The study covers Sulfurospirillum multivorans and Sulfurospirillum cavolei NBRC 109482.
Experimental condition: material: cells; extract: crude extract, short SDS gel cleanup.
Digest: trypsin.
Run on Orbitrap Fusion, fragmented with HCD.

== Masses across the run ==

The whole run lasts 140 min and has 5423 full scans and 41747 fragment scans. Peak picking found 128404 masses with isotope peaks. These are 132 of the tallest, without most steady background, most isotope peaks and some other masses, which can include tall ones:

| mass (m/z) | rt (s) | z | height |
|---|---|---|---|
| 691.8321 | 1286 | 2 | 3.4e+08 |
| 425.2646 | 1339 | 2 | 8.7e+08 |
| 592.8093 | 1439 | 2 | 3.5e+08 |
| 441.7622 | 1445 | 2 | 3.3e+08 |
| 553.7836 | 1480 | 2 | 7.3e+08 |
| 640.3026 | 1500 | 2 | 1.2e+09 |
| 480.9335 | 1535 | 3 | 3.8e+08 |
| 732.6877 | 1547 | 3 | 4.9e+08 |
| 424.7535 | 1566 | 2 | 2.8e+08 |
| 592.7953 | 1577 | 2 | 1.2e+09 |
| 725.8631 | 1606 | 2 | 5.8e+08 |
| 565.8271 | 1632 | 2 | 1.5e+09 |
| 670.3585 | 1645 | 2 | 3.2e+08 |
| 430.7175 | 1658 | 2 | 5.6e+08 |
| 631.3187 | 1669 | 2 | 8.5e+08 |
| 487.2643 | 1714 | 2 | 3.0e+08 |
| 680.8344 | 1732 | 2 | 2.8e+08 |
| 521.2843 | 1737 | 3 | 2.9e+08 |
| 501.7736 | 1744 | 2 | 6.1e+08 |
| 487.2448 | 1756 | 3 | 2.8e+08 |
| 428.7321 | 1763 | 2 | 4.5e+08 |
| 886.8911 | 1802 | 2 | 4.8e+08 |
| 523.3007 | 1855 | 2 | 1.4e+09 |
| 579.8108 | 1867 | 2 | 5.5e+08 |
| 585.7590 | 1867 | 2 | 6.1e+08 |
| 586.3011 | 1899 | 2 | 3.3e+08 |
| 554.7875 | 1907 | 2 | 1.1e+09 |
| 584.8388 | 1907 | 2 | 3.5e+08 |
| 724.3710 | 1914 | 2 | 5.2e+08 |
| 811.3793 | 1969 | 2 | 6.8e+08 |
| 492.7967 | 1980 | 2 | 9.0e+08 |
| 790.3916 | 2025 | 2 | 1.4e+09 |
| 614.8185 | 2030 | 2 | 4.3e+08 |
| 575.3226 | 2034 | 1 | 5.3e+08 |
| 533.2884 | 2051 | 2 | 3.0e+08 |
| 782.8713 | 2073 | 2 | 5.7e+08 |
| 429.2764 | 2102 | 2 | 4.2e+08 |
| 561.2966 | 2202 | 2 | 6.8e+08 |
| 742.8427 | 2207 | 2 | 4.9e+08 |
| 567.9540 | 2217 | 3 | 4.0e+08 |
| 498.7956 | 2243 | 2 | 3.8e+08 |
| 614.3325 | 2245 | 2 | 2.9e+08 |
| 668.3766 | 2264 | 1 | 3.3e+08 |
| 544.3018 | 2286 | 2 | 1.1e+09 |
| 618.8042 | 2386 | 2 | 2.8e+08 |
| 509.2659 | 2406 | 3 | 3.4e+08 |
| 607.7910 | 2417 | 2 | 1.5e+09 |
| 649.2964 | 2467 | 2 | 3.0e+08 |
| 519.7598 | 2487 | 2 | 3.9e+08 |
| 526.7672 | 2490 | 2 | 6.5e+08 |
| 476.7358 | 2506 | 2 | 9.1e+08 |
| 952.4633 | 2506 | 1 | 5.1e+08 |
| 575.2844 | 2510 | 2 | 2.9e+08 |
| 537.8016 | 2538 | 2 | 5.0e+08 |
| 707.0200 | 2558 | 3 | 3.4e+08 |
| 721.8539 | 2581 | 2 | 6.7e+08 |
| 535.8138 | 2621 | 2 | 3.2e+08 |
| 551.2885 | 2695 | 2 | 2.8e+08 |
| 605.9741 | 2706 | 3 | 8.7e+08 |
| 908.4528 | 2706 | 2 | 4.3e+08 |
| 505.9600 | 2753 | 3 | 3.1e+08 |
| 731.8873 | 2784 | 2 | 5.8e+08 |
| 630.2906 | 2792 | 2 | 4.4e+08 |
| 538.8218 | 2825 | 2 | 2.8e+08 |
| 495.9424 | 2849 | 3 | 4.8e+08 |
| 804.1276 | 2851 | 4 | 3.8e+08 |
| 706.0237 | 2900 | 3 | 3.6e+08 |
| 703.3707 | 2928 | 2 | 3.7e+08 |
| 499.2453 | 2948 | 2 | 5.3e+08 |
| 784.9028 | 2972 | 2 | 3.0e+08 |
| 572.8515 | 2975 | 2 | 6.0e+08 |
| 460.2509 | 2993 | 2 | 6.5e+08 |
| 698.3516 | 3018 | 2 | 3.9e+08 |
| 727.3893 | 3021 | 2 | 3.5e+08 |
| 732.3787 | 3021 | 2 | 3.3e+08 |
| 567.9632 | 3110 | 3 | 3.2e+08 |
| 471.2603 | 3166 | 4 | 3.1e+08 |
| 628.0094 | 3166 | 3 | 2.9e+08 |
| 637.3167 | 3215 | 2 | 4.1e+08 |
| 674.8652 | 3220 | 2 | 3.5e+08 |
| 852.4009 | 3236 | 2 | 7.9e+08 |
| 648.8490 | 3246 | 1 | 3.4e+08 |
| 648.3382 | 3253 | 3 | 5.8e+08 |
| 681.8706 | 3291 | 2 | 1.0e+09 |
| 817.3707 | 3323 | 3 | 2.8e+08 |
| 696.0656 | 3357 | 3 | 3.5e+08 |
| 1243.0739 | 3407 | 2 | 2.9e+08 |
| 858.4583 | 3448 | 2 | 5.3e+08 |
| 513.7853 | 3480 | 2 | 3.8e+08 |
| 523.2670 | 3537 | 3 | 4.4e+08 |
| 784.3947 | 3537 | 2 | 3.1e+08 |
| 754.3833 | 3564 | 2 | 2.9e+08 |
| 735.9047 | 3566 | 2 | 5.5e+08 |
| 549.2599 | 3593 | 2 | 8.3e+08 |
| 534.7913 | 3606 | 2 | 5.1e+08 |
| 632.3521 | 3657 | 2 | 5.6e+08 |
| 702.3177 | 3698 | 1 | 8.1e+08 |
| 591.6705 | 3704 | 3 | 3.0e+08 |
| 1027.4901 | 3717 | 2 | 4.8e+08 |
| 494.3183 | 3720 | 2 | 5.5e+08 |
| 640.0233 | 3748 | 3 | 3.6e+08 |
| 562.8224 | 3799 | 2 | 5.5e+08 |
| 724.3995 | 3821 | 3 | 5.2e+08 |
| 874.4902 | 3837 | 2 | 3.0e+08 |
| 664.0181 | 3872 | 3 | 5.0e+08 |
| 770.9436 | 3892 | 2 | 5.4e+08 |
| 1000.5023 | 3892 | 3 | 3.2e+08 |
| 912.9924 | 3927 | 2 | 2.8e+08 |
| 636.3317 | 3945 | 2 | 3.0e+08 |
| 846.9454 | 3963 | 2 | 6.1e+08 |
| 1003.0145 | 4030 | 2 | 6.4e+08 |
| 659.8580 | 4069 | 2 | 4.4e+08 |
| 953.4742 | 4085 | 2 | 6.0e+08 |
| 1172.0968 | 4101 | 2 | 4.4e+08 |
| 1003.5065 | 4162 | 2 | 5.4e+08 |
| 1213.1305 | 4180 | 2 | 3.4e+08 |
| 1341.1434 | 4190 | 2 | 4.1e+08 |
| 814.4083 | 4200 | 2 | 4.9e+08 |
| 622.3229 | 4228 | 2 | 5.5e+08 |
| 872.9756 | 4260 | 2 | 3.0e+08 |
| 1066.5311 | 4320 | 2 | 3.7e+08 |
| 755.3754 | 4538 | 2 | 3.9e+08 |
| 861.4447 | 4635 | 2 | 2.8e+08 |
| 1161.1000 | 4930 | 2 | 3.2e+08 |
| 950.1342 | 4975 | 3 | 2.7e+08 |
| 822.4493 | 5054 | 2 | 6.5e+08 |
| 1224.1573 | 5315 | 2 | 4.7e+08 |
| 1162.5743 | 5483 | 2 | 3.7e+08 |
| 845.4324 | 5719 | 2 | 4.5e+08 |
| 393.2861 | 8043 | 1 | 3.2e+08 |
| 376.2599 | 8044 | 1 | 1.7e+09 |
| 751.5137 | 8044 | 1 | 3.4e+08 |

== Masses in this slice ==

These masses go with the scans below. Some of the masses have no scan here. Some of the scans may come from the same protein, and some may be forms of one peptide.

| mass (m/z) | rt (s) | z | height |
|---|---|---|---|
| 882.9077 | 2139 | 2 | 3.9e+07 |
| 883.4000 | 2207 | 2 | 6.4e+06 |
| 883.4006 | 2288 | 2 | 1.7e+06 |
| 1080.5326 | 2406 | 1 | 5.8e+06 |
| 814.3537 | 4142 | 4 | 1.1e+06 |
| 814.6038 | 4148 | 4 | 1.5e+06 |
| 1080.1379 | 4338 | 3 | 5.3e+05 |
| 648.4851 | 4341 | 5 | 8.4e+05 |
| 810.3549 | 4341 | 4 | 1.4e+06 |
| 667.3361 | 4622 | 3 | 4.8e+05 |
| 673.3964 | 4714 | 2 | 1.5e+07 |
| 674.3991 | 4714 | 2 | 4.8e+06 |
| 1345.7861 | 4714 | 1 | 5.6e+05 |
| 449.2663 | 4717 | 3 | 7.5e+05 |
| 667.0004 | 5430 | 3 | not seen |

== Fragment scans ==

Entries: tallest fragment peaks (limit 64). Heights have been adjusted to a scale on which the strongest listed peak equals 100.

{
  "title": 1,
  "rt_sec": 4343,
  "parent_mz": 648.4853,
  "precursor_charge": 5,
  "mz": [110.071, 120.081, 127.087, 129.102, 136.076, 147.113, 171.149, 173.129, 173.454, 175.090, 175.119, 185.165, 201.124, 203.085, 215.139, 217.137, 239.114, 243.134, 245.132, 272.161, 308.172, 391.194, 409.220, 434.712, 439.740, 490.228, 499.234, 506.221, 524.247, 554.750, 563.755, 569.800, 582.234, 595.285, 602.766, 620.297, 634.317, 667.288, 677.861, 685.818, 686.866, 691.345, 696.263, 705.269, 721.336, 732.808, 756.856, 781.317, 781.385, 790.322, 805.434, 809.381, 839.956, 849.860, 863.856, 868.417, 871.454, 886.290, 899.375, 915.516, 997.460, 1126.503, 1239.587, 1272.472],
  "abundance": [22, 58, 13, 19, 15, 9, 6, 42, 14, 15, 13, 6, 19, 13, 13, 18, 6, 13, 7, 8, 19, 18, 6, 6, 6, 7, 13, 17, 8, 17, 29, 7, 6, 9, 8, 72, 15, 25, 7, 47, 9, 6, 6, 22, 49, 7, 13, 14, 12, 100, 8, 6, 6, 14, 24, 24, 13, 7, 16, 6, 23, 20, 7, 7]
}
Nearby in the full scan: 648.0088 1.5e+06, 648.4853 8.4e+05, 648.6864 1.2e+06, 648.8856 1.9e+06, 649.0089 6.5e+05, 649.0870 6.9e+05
Sequence: AVHTDAVDEHEEMDFAAMLEESFKDSER
Estimated probability: 99%
Source protein: SSU ribosomal protein S1p (SMUL_0798, A0AA86AJX6)
Peak assignments: immonium H 110.071 | immonium F 120.081 | int(AM-CO) 175.090 | y1 175.119 | int(AM) 203.085 | int(LE-CO) 215.139 | int(ML-CO) 217.137 | int(HT) 239.114 | int(LE) 243.134 | int(ML) 245.132 | b3 308.172 | y3 391.194 | b4 409.220 | y7++ 434.712 | y8-H2O++ 490.228 | y8++ 499.234 | y4 506.221 | b5 524.247 | y9-H2O++ 554.750 | y9++ 563.755 | b6 595.285 | b11++ 602.766 | y10++ 620.297 | y5 634.317 | b12++ 667.288 | y11++ 685.818 | y12++ 721.336 | b13++ 732.808 | y13++ 756.856 | b14-H2O++ 781.317 | y6 781.385 | b14++ 790.322 | b8 809.381 | b15++ 863.856 | y7 868.417 | b16++ 899.375 | y8 997.460 | y9 1126.503 | y10 1239.587

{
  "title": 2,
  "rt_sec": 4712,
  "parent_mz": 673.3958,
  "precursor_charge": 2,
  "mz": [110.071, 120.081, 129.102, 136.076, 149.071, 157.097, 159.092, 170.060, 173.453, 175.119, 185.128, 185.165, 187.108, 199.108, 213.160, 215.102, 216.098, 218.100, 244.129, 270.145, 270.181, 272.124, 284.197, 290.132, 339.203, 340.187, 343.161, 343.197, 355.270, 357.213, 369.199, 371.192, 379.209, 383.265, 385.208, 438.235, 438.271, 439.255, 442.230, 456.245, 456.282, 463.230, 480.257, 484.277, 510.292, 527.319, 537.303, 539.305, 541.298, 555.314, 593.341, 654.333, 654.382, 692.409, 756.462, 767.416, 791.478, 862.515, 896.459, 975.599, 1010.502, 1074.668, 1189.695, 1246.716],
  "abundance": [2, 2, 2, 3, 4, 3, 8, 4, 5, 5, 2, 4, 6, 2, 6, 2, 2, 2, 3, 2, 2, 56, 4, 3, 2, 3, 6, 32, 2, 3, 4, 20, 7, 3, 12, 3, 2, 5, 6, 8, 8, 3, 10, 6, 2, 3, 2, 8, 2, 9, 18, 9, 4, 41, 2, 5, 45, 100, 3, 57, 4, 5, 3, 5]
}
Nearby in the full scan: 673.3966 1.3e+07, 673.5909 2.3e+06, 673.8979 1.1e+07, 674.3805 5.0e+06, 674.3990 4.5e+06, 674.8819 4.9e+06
Sequence: VGDVIAVVITGFR
Estimated probability: 99%
Source protein: SSU ribosomal protein S1p (SMUL_0798, A0AA86AJX6)
Peak assignments: immonium F 120.081 | a2 129.102 | b2 157.097 | y1 175.119 | int(IA) 185.128 | int(VI-CO) 185.165 | int(DV-CO) 187.108 | int(VI) 213.160 | int(DV) 215.102 | a3 244.129 | int(AVV) 270.181 | b3 272.124 | int(VIA) 284.197 | a4 343.197 | b4 371.192 | y3 379.209 | int(VIAV) 383.265 | int(GDVI) 385.208 | a5 456.282 | y4-NH3 463.230 | y4 480.257 | b5 484.277 | a6 527.319 | b6-H2O 537.303 | b6 555.314 | y5 593.341 | b7 654.382 | y6 692.409 | y7 791.478 | y8 862.515 | y9 975.599 | y10 1074.668 | y11 1189.695 | y12 1246.716

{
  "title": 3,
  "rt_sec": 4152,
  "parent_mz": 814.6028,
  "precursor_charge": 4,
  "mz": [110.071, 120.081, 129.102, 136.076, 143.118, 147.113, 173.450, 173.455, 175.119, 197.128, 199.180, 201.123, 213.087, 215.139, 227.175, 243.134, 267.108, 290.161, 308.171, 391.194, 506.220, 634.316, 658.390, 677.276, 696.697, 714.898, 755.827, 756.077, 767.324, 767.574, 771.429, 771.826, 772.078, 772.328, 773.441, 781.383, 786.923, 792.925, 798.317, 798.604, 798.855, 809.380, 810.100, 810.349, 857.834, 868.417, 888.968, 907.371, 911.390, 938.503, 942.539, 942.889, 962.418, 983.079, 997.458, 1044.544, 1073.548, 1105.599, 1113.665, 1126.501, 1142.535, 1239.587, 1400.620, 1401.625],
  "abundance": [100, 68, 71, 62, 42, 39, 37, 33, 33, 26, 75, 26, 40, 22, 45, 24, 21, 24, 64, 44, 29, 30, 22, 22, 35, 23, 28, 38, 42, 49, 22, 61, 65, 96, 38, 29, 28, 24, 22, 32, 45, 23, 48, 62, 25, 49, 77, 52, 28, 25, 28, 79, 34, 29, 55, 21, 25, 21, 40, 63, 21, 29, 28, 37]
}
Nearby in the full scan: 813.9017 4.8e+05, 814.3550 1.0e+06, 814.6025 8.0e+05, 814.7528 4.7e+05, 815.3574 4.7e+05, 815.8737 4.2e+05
Sequence: AVHTDAVDEHEEM(+15.99)DFAAMLEESFKDSER selected as M+1
Estimated probability: 75%
Not ruled out: AVHTDAVDEH(+15.99)EEMDFAAMLEESFKDSER selected as M+1, probability 25%
Source protein: SSU ribosomal protein S1p (SMUL_0798, A0AA86AJX6)
Peak assignments under the best match: immonium H 110.071 | immonium F 120.081 | a2 143.118 | y1 175.119 | b3-H2O 290.161 | b3 308.171 | y3 391.194 | y4 506.220 | y5 634.316 | y26++++ 771.826 | y26++++ isotope 772.078 | y26++++ 2nd isotope 772.328 | y6 781.383 | b14++ 798.317 | b8 809.380 | p-NH3++++ 810.100 | p-NH3++++ isotope 810.349 | y7 868.417 | b16++ 907.371 | b17++ 942.889 | y25+++ 983.079 | y8 997.458 | y9 1126.501 | y10 1239.587

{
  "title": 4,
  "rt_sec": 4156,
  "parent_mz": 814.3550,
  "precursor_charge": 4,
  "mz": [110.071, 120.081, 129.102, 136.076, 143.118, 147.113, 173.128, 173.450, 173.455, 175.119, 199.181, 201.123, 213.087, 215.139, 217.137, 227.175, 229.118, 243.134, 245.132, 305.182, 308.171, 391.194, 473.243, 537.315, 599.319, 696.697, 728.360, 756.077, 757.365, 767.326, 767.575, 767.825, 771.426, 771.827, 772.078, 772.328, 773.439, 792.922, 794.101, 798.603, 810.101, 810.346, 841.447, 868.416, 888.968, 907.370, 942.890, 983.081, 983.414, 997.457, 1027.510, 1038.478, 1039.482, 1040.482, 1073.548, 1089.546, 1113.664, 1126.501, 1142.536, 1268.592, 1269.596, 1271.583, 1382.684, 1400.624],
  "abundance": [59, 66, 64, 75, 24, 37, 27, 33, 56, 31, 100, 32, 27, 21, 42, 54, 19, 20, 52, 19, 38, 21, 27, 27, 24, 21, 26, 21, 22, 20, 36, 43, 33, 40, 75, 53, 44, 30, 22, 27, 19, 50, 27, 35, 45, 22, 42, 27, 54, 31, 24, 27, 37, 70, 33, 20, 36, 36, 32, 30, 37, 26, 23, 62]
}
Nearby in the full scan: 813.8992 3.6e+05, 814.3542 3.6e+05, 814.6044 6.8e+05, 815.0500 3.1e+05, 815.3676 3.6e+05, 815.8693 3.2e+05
Against scan 1, this peptide measures about 16.00 Da heavier. Recurring here: that scan's b3, y1, y3, y7, y8 and y9. Moved by the same mass, divided by the ion's charge: scan 1's b16++ to 907.370.
Sequence: AVHTDAVDEHEEM(+15.99)DFAAMLEESFKDSER
Estimated probability: 90%
Source protein: SSU ribosomal protein S1p (SMUL_0798, A0AA86AJX6)
Peak assignments: immonium H 110.071 | immonium F 120.081 | a2 143.118 | y1 175.119 | b3 308.171 | y3 391.194 | y26++++ 771.827 | y26++++ isotope 772.078 | y26++++ 2nd isotope 772.328 | p-NH3++++ 810.101 | p-NH3++++ isotope 810.346 | y7 868.416 | b16++ 907.370 | b17++ 942.890 | y25+++ 983.081 | y25+++ isotope 983.414 | y8 997.457 | y9 1126.501

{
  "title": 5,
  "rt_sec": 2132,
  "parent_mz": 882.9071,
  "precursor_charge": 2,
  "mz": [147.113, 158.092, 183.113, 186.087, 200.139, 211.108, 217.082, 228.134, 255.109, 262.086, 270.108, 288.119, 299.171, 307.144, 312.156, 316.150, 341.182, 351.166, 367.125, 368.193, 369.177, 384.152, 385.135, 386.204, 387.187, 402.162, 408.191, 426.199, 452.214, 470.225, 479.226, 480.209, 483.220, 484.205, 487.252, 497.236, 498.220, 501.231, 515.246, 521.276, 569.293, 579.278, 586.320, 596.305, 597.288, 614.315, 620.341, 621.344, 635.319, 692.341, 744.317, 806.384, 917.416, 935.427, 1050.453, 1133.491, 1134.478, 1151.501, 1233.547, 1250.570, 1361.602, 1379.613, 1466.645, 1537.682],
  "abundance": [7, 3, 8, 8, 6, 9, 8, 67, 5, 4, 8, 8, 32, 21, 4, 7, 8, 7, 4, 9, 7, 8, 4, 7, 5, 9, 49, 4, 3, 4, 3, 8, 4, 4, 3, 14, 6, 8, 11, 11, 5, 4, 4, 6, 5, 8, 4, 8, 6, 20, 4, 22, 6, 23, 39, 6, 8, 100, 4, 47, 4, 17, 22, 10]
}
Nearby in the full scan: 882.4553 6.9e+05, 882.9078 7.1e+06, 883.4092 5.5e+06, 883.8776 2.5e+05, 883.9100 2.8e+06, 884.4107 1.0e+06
Sequence: LNASEVTDENGNITC(+57.02)K
Estimated probability: 99%
Source protein: SSU ribosomal protein S1p (SMUL_0798, A0AA86AJX6)
Peak assignments: y1 147.113 | int(NA-CO) 158.092 | int(NA) 186.087 | a2 200.139 | b2-NH3 211.108 | int(SE) 217.082 | b2 228.134 | int(TC(+57.02)) 262.086 | int(ASE-H2O) 270.108 | int(ASE) 288.119 | b3 299.171 | y2 307.144 | int(SEV) 316.150 | b4-H2O 368.193 | b4-NH3 369.177 | b4 386.204 | int(ASEV) 387.187 | int(NASE) 402.162 | y3 408.191 | a5 487.252 | b5-H2O 497.236 | b5-NH3 498.220 | b5 515.246 | y4 521.276 | a6 586.320 | b6-H2O 596.305 | b6-NH3 597.288 | b6 614.315 | y5 635.319 | y6 692.341 | y7 806.384 | y8-H2O 917.416 | y8 935.427 | y9 1050.453 | y10-H2O 1133.491 | y10-NH3 1134.478 | y10 1151.501 | y11-NH3 1233.547 | y11 1250.570 | y12-H2O 1361.602 | y12 1379.613 | y13 1466.645 | y14 1537.682

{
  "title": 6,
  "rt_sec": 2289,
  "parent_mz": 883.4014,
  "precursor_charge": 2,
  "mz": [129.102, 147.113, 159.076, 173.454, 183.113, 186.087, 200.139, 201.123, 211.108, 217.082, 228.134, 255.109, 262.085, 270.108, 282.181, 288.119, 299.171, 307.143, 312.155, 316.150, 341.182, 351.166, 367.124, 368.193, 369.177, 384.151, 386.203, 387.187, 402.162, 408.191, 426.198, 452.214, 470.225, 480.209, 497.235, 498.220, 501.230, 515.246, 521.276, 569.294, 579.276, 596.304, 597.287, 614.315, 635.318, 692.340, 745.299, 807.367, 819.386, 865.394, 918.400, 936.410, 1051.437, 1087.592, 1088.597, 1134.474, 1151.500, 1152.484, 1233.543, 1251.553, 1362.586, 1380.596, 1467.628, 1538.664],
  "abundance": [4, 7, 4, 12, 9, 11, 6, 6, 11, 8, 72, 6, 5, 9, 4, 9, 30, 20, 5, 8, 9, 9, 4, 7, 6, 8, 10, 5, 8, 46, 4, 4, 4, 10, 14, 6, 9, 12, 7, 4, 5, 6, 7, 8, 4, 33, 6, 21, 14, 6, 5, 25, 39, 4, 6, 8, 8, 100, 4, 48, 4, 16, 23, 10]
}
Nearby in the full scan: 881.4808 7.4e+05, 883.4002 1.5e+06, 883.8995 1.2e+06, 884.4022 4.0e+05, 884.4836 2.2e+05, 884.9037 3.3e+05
Relative to scan 5, the neutral mass is about 0.99 Da heavier. Recurring here: that scan's b5, b6, y1, y2, y3, y4, y5 and y6. Shifted by that mass: that scan's y7 to 807.367, y8 to 936.410, y9 to 1051.437, y10 to 1152.484, y11 to 1251.553.
Sequence: LNASEVTDEN(+0.98)GNITC(+57.02)K
Estimated probability: 99%
Source protein: SSU ribosomal protein S1p (SMUL_0798, A0AA86AJX6)
Peak assignments: y1-H2O 129.102 | y1 147.113 | int(AS) 159.076 | int(VT-H2O) 183.113 | int(NA) 186.087 | a2 200.139 | int(VT) 201.123 | b2-NH3 211.108 | int(SE) 217.082 | b2 228.134 | int(TC(+57.02)) 262.085 | int(ASE-H2O) 270.108 | int(ASE) 288.119 | b3 299.171 | y2 307.143 | int(SEV) 316.150 | b4-H2O 368.193 | b4-NH3 369.177 | b4 386.203 | int(ASEV) 387.187 | int(NASE) 402.162 | y3 408.191 | b5-H2O 497.235 | b5-NH3 498.220 | b5 515.246 | y4 521.276 | b6-H2O 596.304 | b6-NH3 597.287 | b6 614.315 | y5 635.318 | y6 692.340 | y7 807.367 | y8-H2O 918.400 | y8 936.410 | y9 1051.437 | y10-H2O 1134.474 | y10 1152.484 | y11-H2O 1233.543 | y11 1251.553 | y12-H2O 1362.586 | y12 1380.596 | y13 1467.628 | y14 1538.664

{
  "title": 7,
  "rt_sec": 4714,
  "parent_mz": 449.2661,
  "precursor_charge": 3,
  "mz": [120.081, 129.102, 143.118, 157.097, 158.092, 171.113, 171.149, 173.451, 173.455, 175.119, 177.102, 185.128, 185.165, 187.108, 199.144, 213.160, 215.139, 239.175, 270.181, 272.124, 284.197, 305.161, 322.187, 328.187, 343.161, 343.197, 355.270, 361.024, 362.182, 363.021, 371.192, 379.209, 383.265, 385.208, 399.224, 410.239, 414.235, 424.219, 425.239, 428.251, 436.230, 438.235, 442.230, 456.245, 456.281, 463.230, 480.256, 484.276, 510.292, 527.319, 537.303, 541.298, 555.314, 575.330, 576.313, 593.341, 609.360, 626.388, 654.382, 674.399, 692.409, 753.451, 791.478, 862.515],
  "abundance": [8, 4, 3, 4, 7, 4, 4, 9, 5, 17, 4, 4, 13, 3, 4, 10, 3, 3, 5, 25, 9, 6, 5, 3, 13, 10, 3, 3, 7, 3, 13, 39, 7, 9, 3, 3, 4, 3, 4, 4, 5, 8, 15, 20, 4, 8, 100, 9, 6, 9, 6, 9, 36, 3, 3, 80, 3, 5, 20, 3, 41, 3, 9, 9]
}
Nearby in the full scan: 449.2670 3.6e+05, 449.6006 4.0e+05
Same neutral mass as scan 2, at another charge and at about the same time. The peaks in common include scan 2's b7, y1, y3, y4, y5, y6, y7 and y8.
Sequence: VGDVIAVVITGFR
Estimated probability: 99%
Source protein: SSU ribosomal protein S1p (SMUL_0798, A0AA86AJX6)
Peak assignments: immonium F 120.081 | a2 129.102 | int(AV-CO) 143.118 | b2 157.097 | y1-NH3 158.092 | int(AV) 171.113 | int(VV-CO) 171.149 | y1 175.119 | int(IA) 185.128 | int(VI-CO) 185.165 | int(VV) 199.144 | int(VI) 213.160 | int(IT) 215.139 | int(AVV) 270.181 | b3 272.124 | int(VIA) 284.197 | y2-NH3 305.161 | y2 322.187 | int(DVI) 328.187 | a4 343.197 | y3-NH3 362.182 | b4 371.192 | y3 379.209 | int(VIAV) 383.265 | int(GDVI) 385.208 | int(DVIA) 399.224 | a5 456.281 | y4-NH3 463.230 | y4 480.256 | b5 484.276 | a6 527.319 | b6-H2O 537.303 | b6 555.314 | y5-H2O 575.330 | y5-NH3 576.313 | y5 593.341 | a7 626.388 | b7 654.382 | y6-H2O 674.399 | y6 692.409 | b8 753.451 | y7 791.478 | y8 862.515

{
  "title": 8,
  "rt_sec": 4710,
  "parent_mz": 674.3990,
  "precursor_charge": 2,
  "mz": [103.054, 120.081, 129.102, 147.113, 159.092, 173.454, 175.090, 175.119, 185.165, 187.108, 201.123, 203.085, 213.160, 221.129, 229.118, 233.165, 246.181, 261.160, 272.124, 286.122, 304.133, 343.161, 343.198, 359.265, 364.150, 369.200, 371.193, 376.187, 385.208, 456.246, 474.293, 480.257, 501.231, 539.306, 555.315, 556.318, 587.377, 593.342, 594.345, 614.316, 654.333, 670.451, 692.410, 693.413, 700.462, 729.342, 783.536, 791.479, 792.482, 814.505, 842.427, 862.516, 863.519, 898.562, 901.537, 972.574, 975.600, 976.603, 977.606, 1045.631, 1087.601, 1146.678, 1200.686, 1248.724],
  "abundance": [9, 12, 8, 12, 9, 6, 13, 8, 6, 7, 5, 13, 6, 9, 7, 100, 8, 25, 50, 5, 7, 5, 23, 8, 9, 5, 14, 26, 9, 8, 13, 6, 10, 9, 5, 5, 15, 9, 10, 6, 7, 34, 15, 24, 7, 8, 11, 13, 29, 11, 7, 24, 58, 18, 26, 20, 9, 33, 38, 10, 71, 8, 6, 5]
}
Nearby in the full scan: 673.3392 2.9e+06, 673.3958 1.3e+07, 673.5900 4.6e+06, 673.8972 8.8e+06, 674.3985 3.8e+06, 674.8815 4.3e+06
Sequence: VGDVIAVVITGFR selected as M+2
Estimated probability: 99%
Source protein: SSU ribosomal protein S1p (SMUL_0798, A0AA86AJX6)
Peak assignments: immonium F 120.081 | a2 129.102 | y1 175.119 | b3 272.124 | a4 343.198 | b4 371.193 | y4 480.257 | b6 555.315 | b6 isotope 556.318 | y5 593.342 | y5 isotope 594.345 | y6 692.410 | y6 isotope 693.413 | y7 791.479 | y7 isotope 792.482 | y8 862.516 | y8 isotope 863.519 | y9 975.600 | y9 isotope 976.603 | y9 2nd isotope 977.606

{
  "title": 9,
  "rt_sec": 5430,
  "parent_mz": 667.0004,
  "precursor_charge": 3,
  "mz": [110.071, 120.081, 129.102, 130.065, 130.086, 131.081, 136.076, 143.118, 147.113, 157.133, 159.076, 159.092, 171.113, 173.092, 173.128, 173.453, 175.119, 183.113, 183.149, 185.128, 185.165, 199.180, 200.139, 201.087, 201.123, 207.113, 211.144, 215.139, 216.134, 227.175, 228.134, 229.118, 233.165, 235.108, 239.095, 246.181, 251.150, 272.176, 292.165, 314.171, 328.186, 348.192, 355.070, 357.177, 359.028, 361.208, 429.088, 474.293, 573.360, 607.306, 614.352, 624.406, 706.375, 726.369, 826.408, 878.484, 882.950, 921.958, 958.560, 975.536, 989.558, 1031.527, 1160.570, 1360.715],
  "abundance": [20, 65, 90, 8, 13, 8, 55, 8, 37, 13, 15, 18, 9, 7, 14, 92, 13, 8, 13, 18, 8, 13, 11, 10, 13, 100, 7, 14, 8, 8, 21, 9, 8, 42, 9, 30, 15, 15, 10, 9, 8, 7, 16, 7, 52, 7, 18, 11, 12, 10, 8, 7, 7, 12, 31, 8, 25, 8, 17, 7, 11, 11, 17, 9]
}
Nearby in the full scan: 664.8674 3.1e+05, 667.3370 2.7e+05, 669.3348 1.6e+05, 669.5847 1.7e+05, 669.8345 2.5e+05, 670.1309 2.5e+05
Sequence: SFIAEYKEEDDVVLDVK
Estimated probability: 99%
Source protein: SSU ribosomal protein S1p (SMUL_0798, A0AA86AJX6)
Peak assignments: immonium F 120.081 | y1-H2O 129.102 | y1-NH3 130.086 | immonium Y 136.076 | y1 147.113 | a2 207.113 | b2 235.108 | y2 246.181 | int(IAE) 314.171 | int(VLD) 328.186 | b3 348.192 | y3 361.208 | y4 474.293 | y5 573.360 | y12++ 726.369 | y14++ 826.408 | y15++ 882.950 | y9 1031.527 | y10 1160.570

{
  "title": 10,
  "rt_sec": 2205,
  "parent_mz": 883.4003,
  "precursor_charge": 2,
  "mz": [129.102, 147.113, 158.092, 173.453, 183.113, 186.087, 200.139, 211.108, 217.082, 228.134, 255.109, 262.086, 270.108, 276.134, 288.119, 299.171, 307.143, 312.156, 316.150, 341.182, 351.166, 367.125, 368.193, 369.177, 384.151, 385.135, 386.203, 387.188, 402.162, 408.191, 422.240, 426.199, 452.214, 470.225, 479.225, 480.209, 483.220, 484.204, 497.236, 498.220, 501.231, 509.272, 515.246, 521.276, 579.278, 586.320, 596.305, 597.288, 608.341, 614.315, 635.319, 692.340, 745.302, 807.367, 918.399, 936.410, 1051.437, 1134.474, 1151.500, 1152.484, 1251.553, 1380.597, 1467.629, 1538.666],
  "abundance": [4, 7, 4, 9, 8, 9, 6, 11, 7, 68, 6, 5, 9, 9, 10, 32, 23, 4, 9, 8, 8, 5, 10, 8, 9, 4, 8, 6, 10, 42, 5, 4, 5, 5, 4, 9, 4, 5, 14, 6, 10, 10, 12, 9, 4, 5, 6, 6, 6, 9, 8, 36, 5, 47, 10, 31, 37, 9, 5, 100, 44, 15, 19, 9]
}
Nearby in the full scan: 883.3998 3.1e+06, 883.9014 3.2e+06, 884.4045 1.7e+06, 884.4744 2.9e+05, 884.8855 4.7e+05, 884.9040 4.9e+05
Same precursor as scan 6. Recurring here: that scan's y7, y8, y9, y10, y11, y12, y13 and y14.
Sequence: LNASEVTDEN(+0.98)GNITC(+57.02)K
Estimated probability: 99%
Source protein: SSU ribosomal protein S1p (SMUL_0798, A0AA86AJX6)
Peak assignments: y1-H2O 129.102 | y1 147.113 | int(NA-CO) 158.092 | int(NA) 186.087 | a2 200.139 | b2-NH3 211.108 | int(SE) 217.082 | b2 228.134 | int(TC(+57.02)) 262.086 | int(ASE-H2O) 270.108 | int(ASE) 288.119 | b3 299.171 | y2 307.143 | int(SEV) 316.150 | b4-H2O 368.193 | b4-NH3 369.177 | b4 386.203 | int(ASEV) 387.188 | int(NASE) 402.162 | y3 408.191 | b5-H2O 497.236 | b5-NH3 498.220 | b5 515.246 | y4 521.276 | a6 586.320 | b6-H2O 596.305 | b6-NH3 597.288 | b6 614.315 | y5 635.319 | y6 692.340 | y7 807.367 | y8-H2O 918.399 | y8 936.410 | y9 1051.437 | y10-H2O 1134.474 | y10 1152.484 | y11 1251.553 | y12 1380.597 | y13 1467.629 | y14 1538.666

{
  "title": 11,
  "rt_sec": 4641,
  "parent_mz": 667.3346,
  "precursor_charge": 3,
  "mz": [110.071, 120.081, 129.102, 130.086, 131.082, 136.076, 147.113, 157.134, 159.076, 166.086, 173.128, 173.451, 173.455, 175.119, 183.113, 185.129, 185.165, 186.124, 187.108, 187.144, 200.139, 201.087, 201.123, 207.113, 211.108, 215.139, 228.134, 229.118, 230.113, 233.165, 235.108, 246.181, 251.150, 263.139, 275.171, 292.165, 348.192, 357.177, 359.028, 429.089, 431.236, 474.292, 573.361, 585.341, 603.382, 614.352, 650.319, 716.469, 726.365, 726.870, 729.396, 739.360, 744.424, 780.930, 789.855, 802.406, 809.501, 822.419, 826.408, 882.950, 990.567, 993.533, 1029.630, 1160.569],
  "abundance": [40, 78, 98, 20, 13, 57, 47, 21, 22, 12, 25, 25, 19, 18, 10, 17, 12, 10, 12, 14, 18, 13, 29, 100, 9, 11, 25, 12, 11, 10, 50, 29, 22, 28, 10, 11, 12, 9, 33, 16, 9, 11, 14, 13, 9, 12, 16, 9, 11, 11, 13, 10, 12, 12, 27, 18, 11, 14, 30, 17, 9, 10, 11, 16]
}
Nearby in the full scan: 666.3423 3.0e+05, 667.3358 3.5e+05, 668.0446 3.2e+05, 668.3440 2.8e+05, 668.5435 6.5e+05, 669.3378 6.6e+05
Sequence: SFIAEYKEEDDVVLDVK selected as M+1
Estimated probability: 99%
Source protein: SSU ribosomal protein S1p (SMUL_0798, A0AA86AJX6)
Peak assignments: immonium F 120.081 | y1-H2O 129.102 | y1-NH3 130.086 | immonium Y 136.076 | y1 147.113 | a2 207.113 | b2 235.108 | y2 246.181 | b3 348.192 | y4 474.292 | y5 573.361 | y12++ 726.365 | y12++ isotope 726.870 | y14++ 826.408 | y15++ 882.950 | y10 1160.569

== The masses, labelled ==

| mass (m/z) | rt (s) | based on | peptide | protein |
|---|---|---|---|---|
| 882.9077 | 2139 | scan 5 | LNASEVTDENGNITC(+57.02)K | SSU ribosomal protein S1p (A0AA86AJX6) |
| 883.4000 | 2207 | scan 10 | LNASEVTDEN(+0.98)GNITC(+57.02)K | SSU ribosomal protein S1p (A0AA86AJX6) |
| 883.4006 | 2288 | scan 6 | LNASEVTDEN(+0.98)GNITC(+57.02)K | SSU ribosomal protein S1p (A0AA86AJX6) |
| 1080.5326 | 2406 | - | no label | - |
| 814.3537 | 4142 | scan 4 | AVHTDAVDEHEEM(+15.99)DFAAMLEESFKDSER | SSU ribosomal protein S1p (A0AA86AJX6) |
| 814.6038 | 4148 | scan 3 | AVHTDAVDEHEEM(+15.99)DFAAMLEESFKDSER selected as M+1 (site uncertain) | SSU ribosomal protein S1p (A0AA86AJX6) |
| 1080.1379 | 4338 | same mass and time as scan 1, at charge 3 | AVHTDAVDEHEEMDFAAMLEESFKDSER | SSU ribosomal protein S1p (A0AA86AJX6) |
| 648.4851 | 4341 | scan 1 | AVHTDAVDEHEEMDFAAMLEESFKDSER | SSU ribosomal protein S1p (A0AA86AJX6) |
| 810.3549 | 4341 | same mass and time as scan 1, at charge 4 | AVHTDAVDEHEEMDFAAMLEESFKDSER | SSU ribosomal protein S1p (A0AA86AJX6) |
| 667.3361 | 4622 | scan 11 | SFIAEYKEEDDVVLDVK selected as M+1 | SSU ribosomal protein S1p (A0AA86AJX6) |
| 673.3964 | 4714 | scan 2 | VGDVIAVVITGFR | SSU ribosomal protein S1p (A0AA86AJX6) |
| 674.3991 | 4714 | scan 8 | VGDVIAVVITGFR selected as M+2 | SSU ribosomal protein S1p (A0AA86AJX6) |
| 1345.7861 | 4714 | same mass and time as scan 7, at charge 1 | VGDVIAVVITGFR | SSU ribosomal protein S1p (A0AA86AJX6) |
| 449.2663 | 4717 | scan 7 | VGDVIAVVITGFR | SSU ribosomal protein S1p (A0AA86AJX6) |
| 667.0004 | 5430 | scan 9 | SFIAEYKEEDDVVLDVK | SSU ribosomal protein S1p (A0AA86AJX6) |

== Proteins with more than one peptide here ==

- Scans 1, 2, 3, 4, 5, 6, 7, 8, 9, 10 and 11: 4 peptides of SSU ribosomal protein S1p (SMUL_0798, A0AA86AJX6). These scans cover residues 19-46, 74-102 and 121-137 of its 569 residues.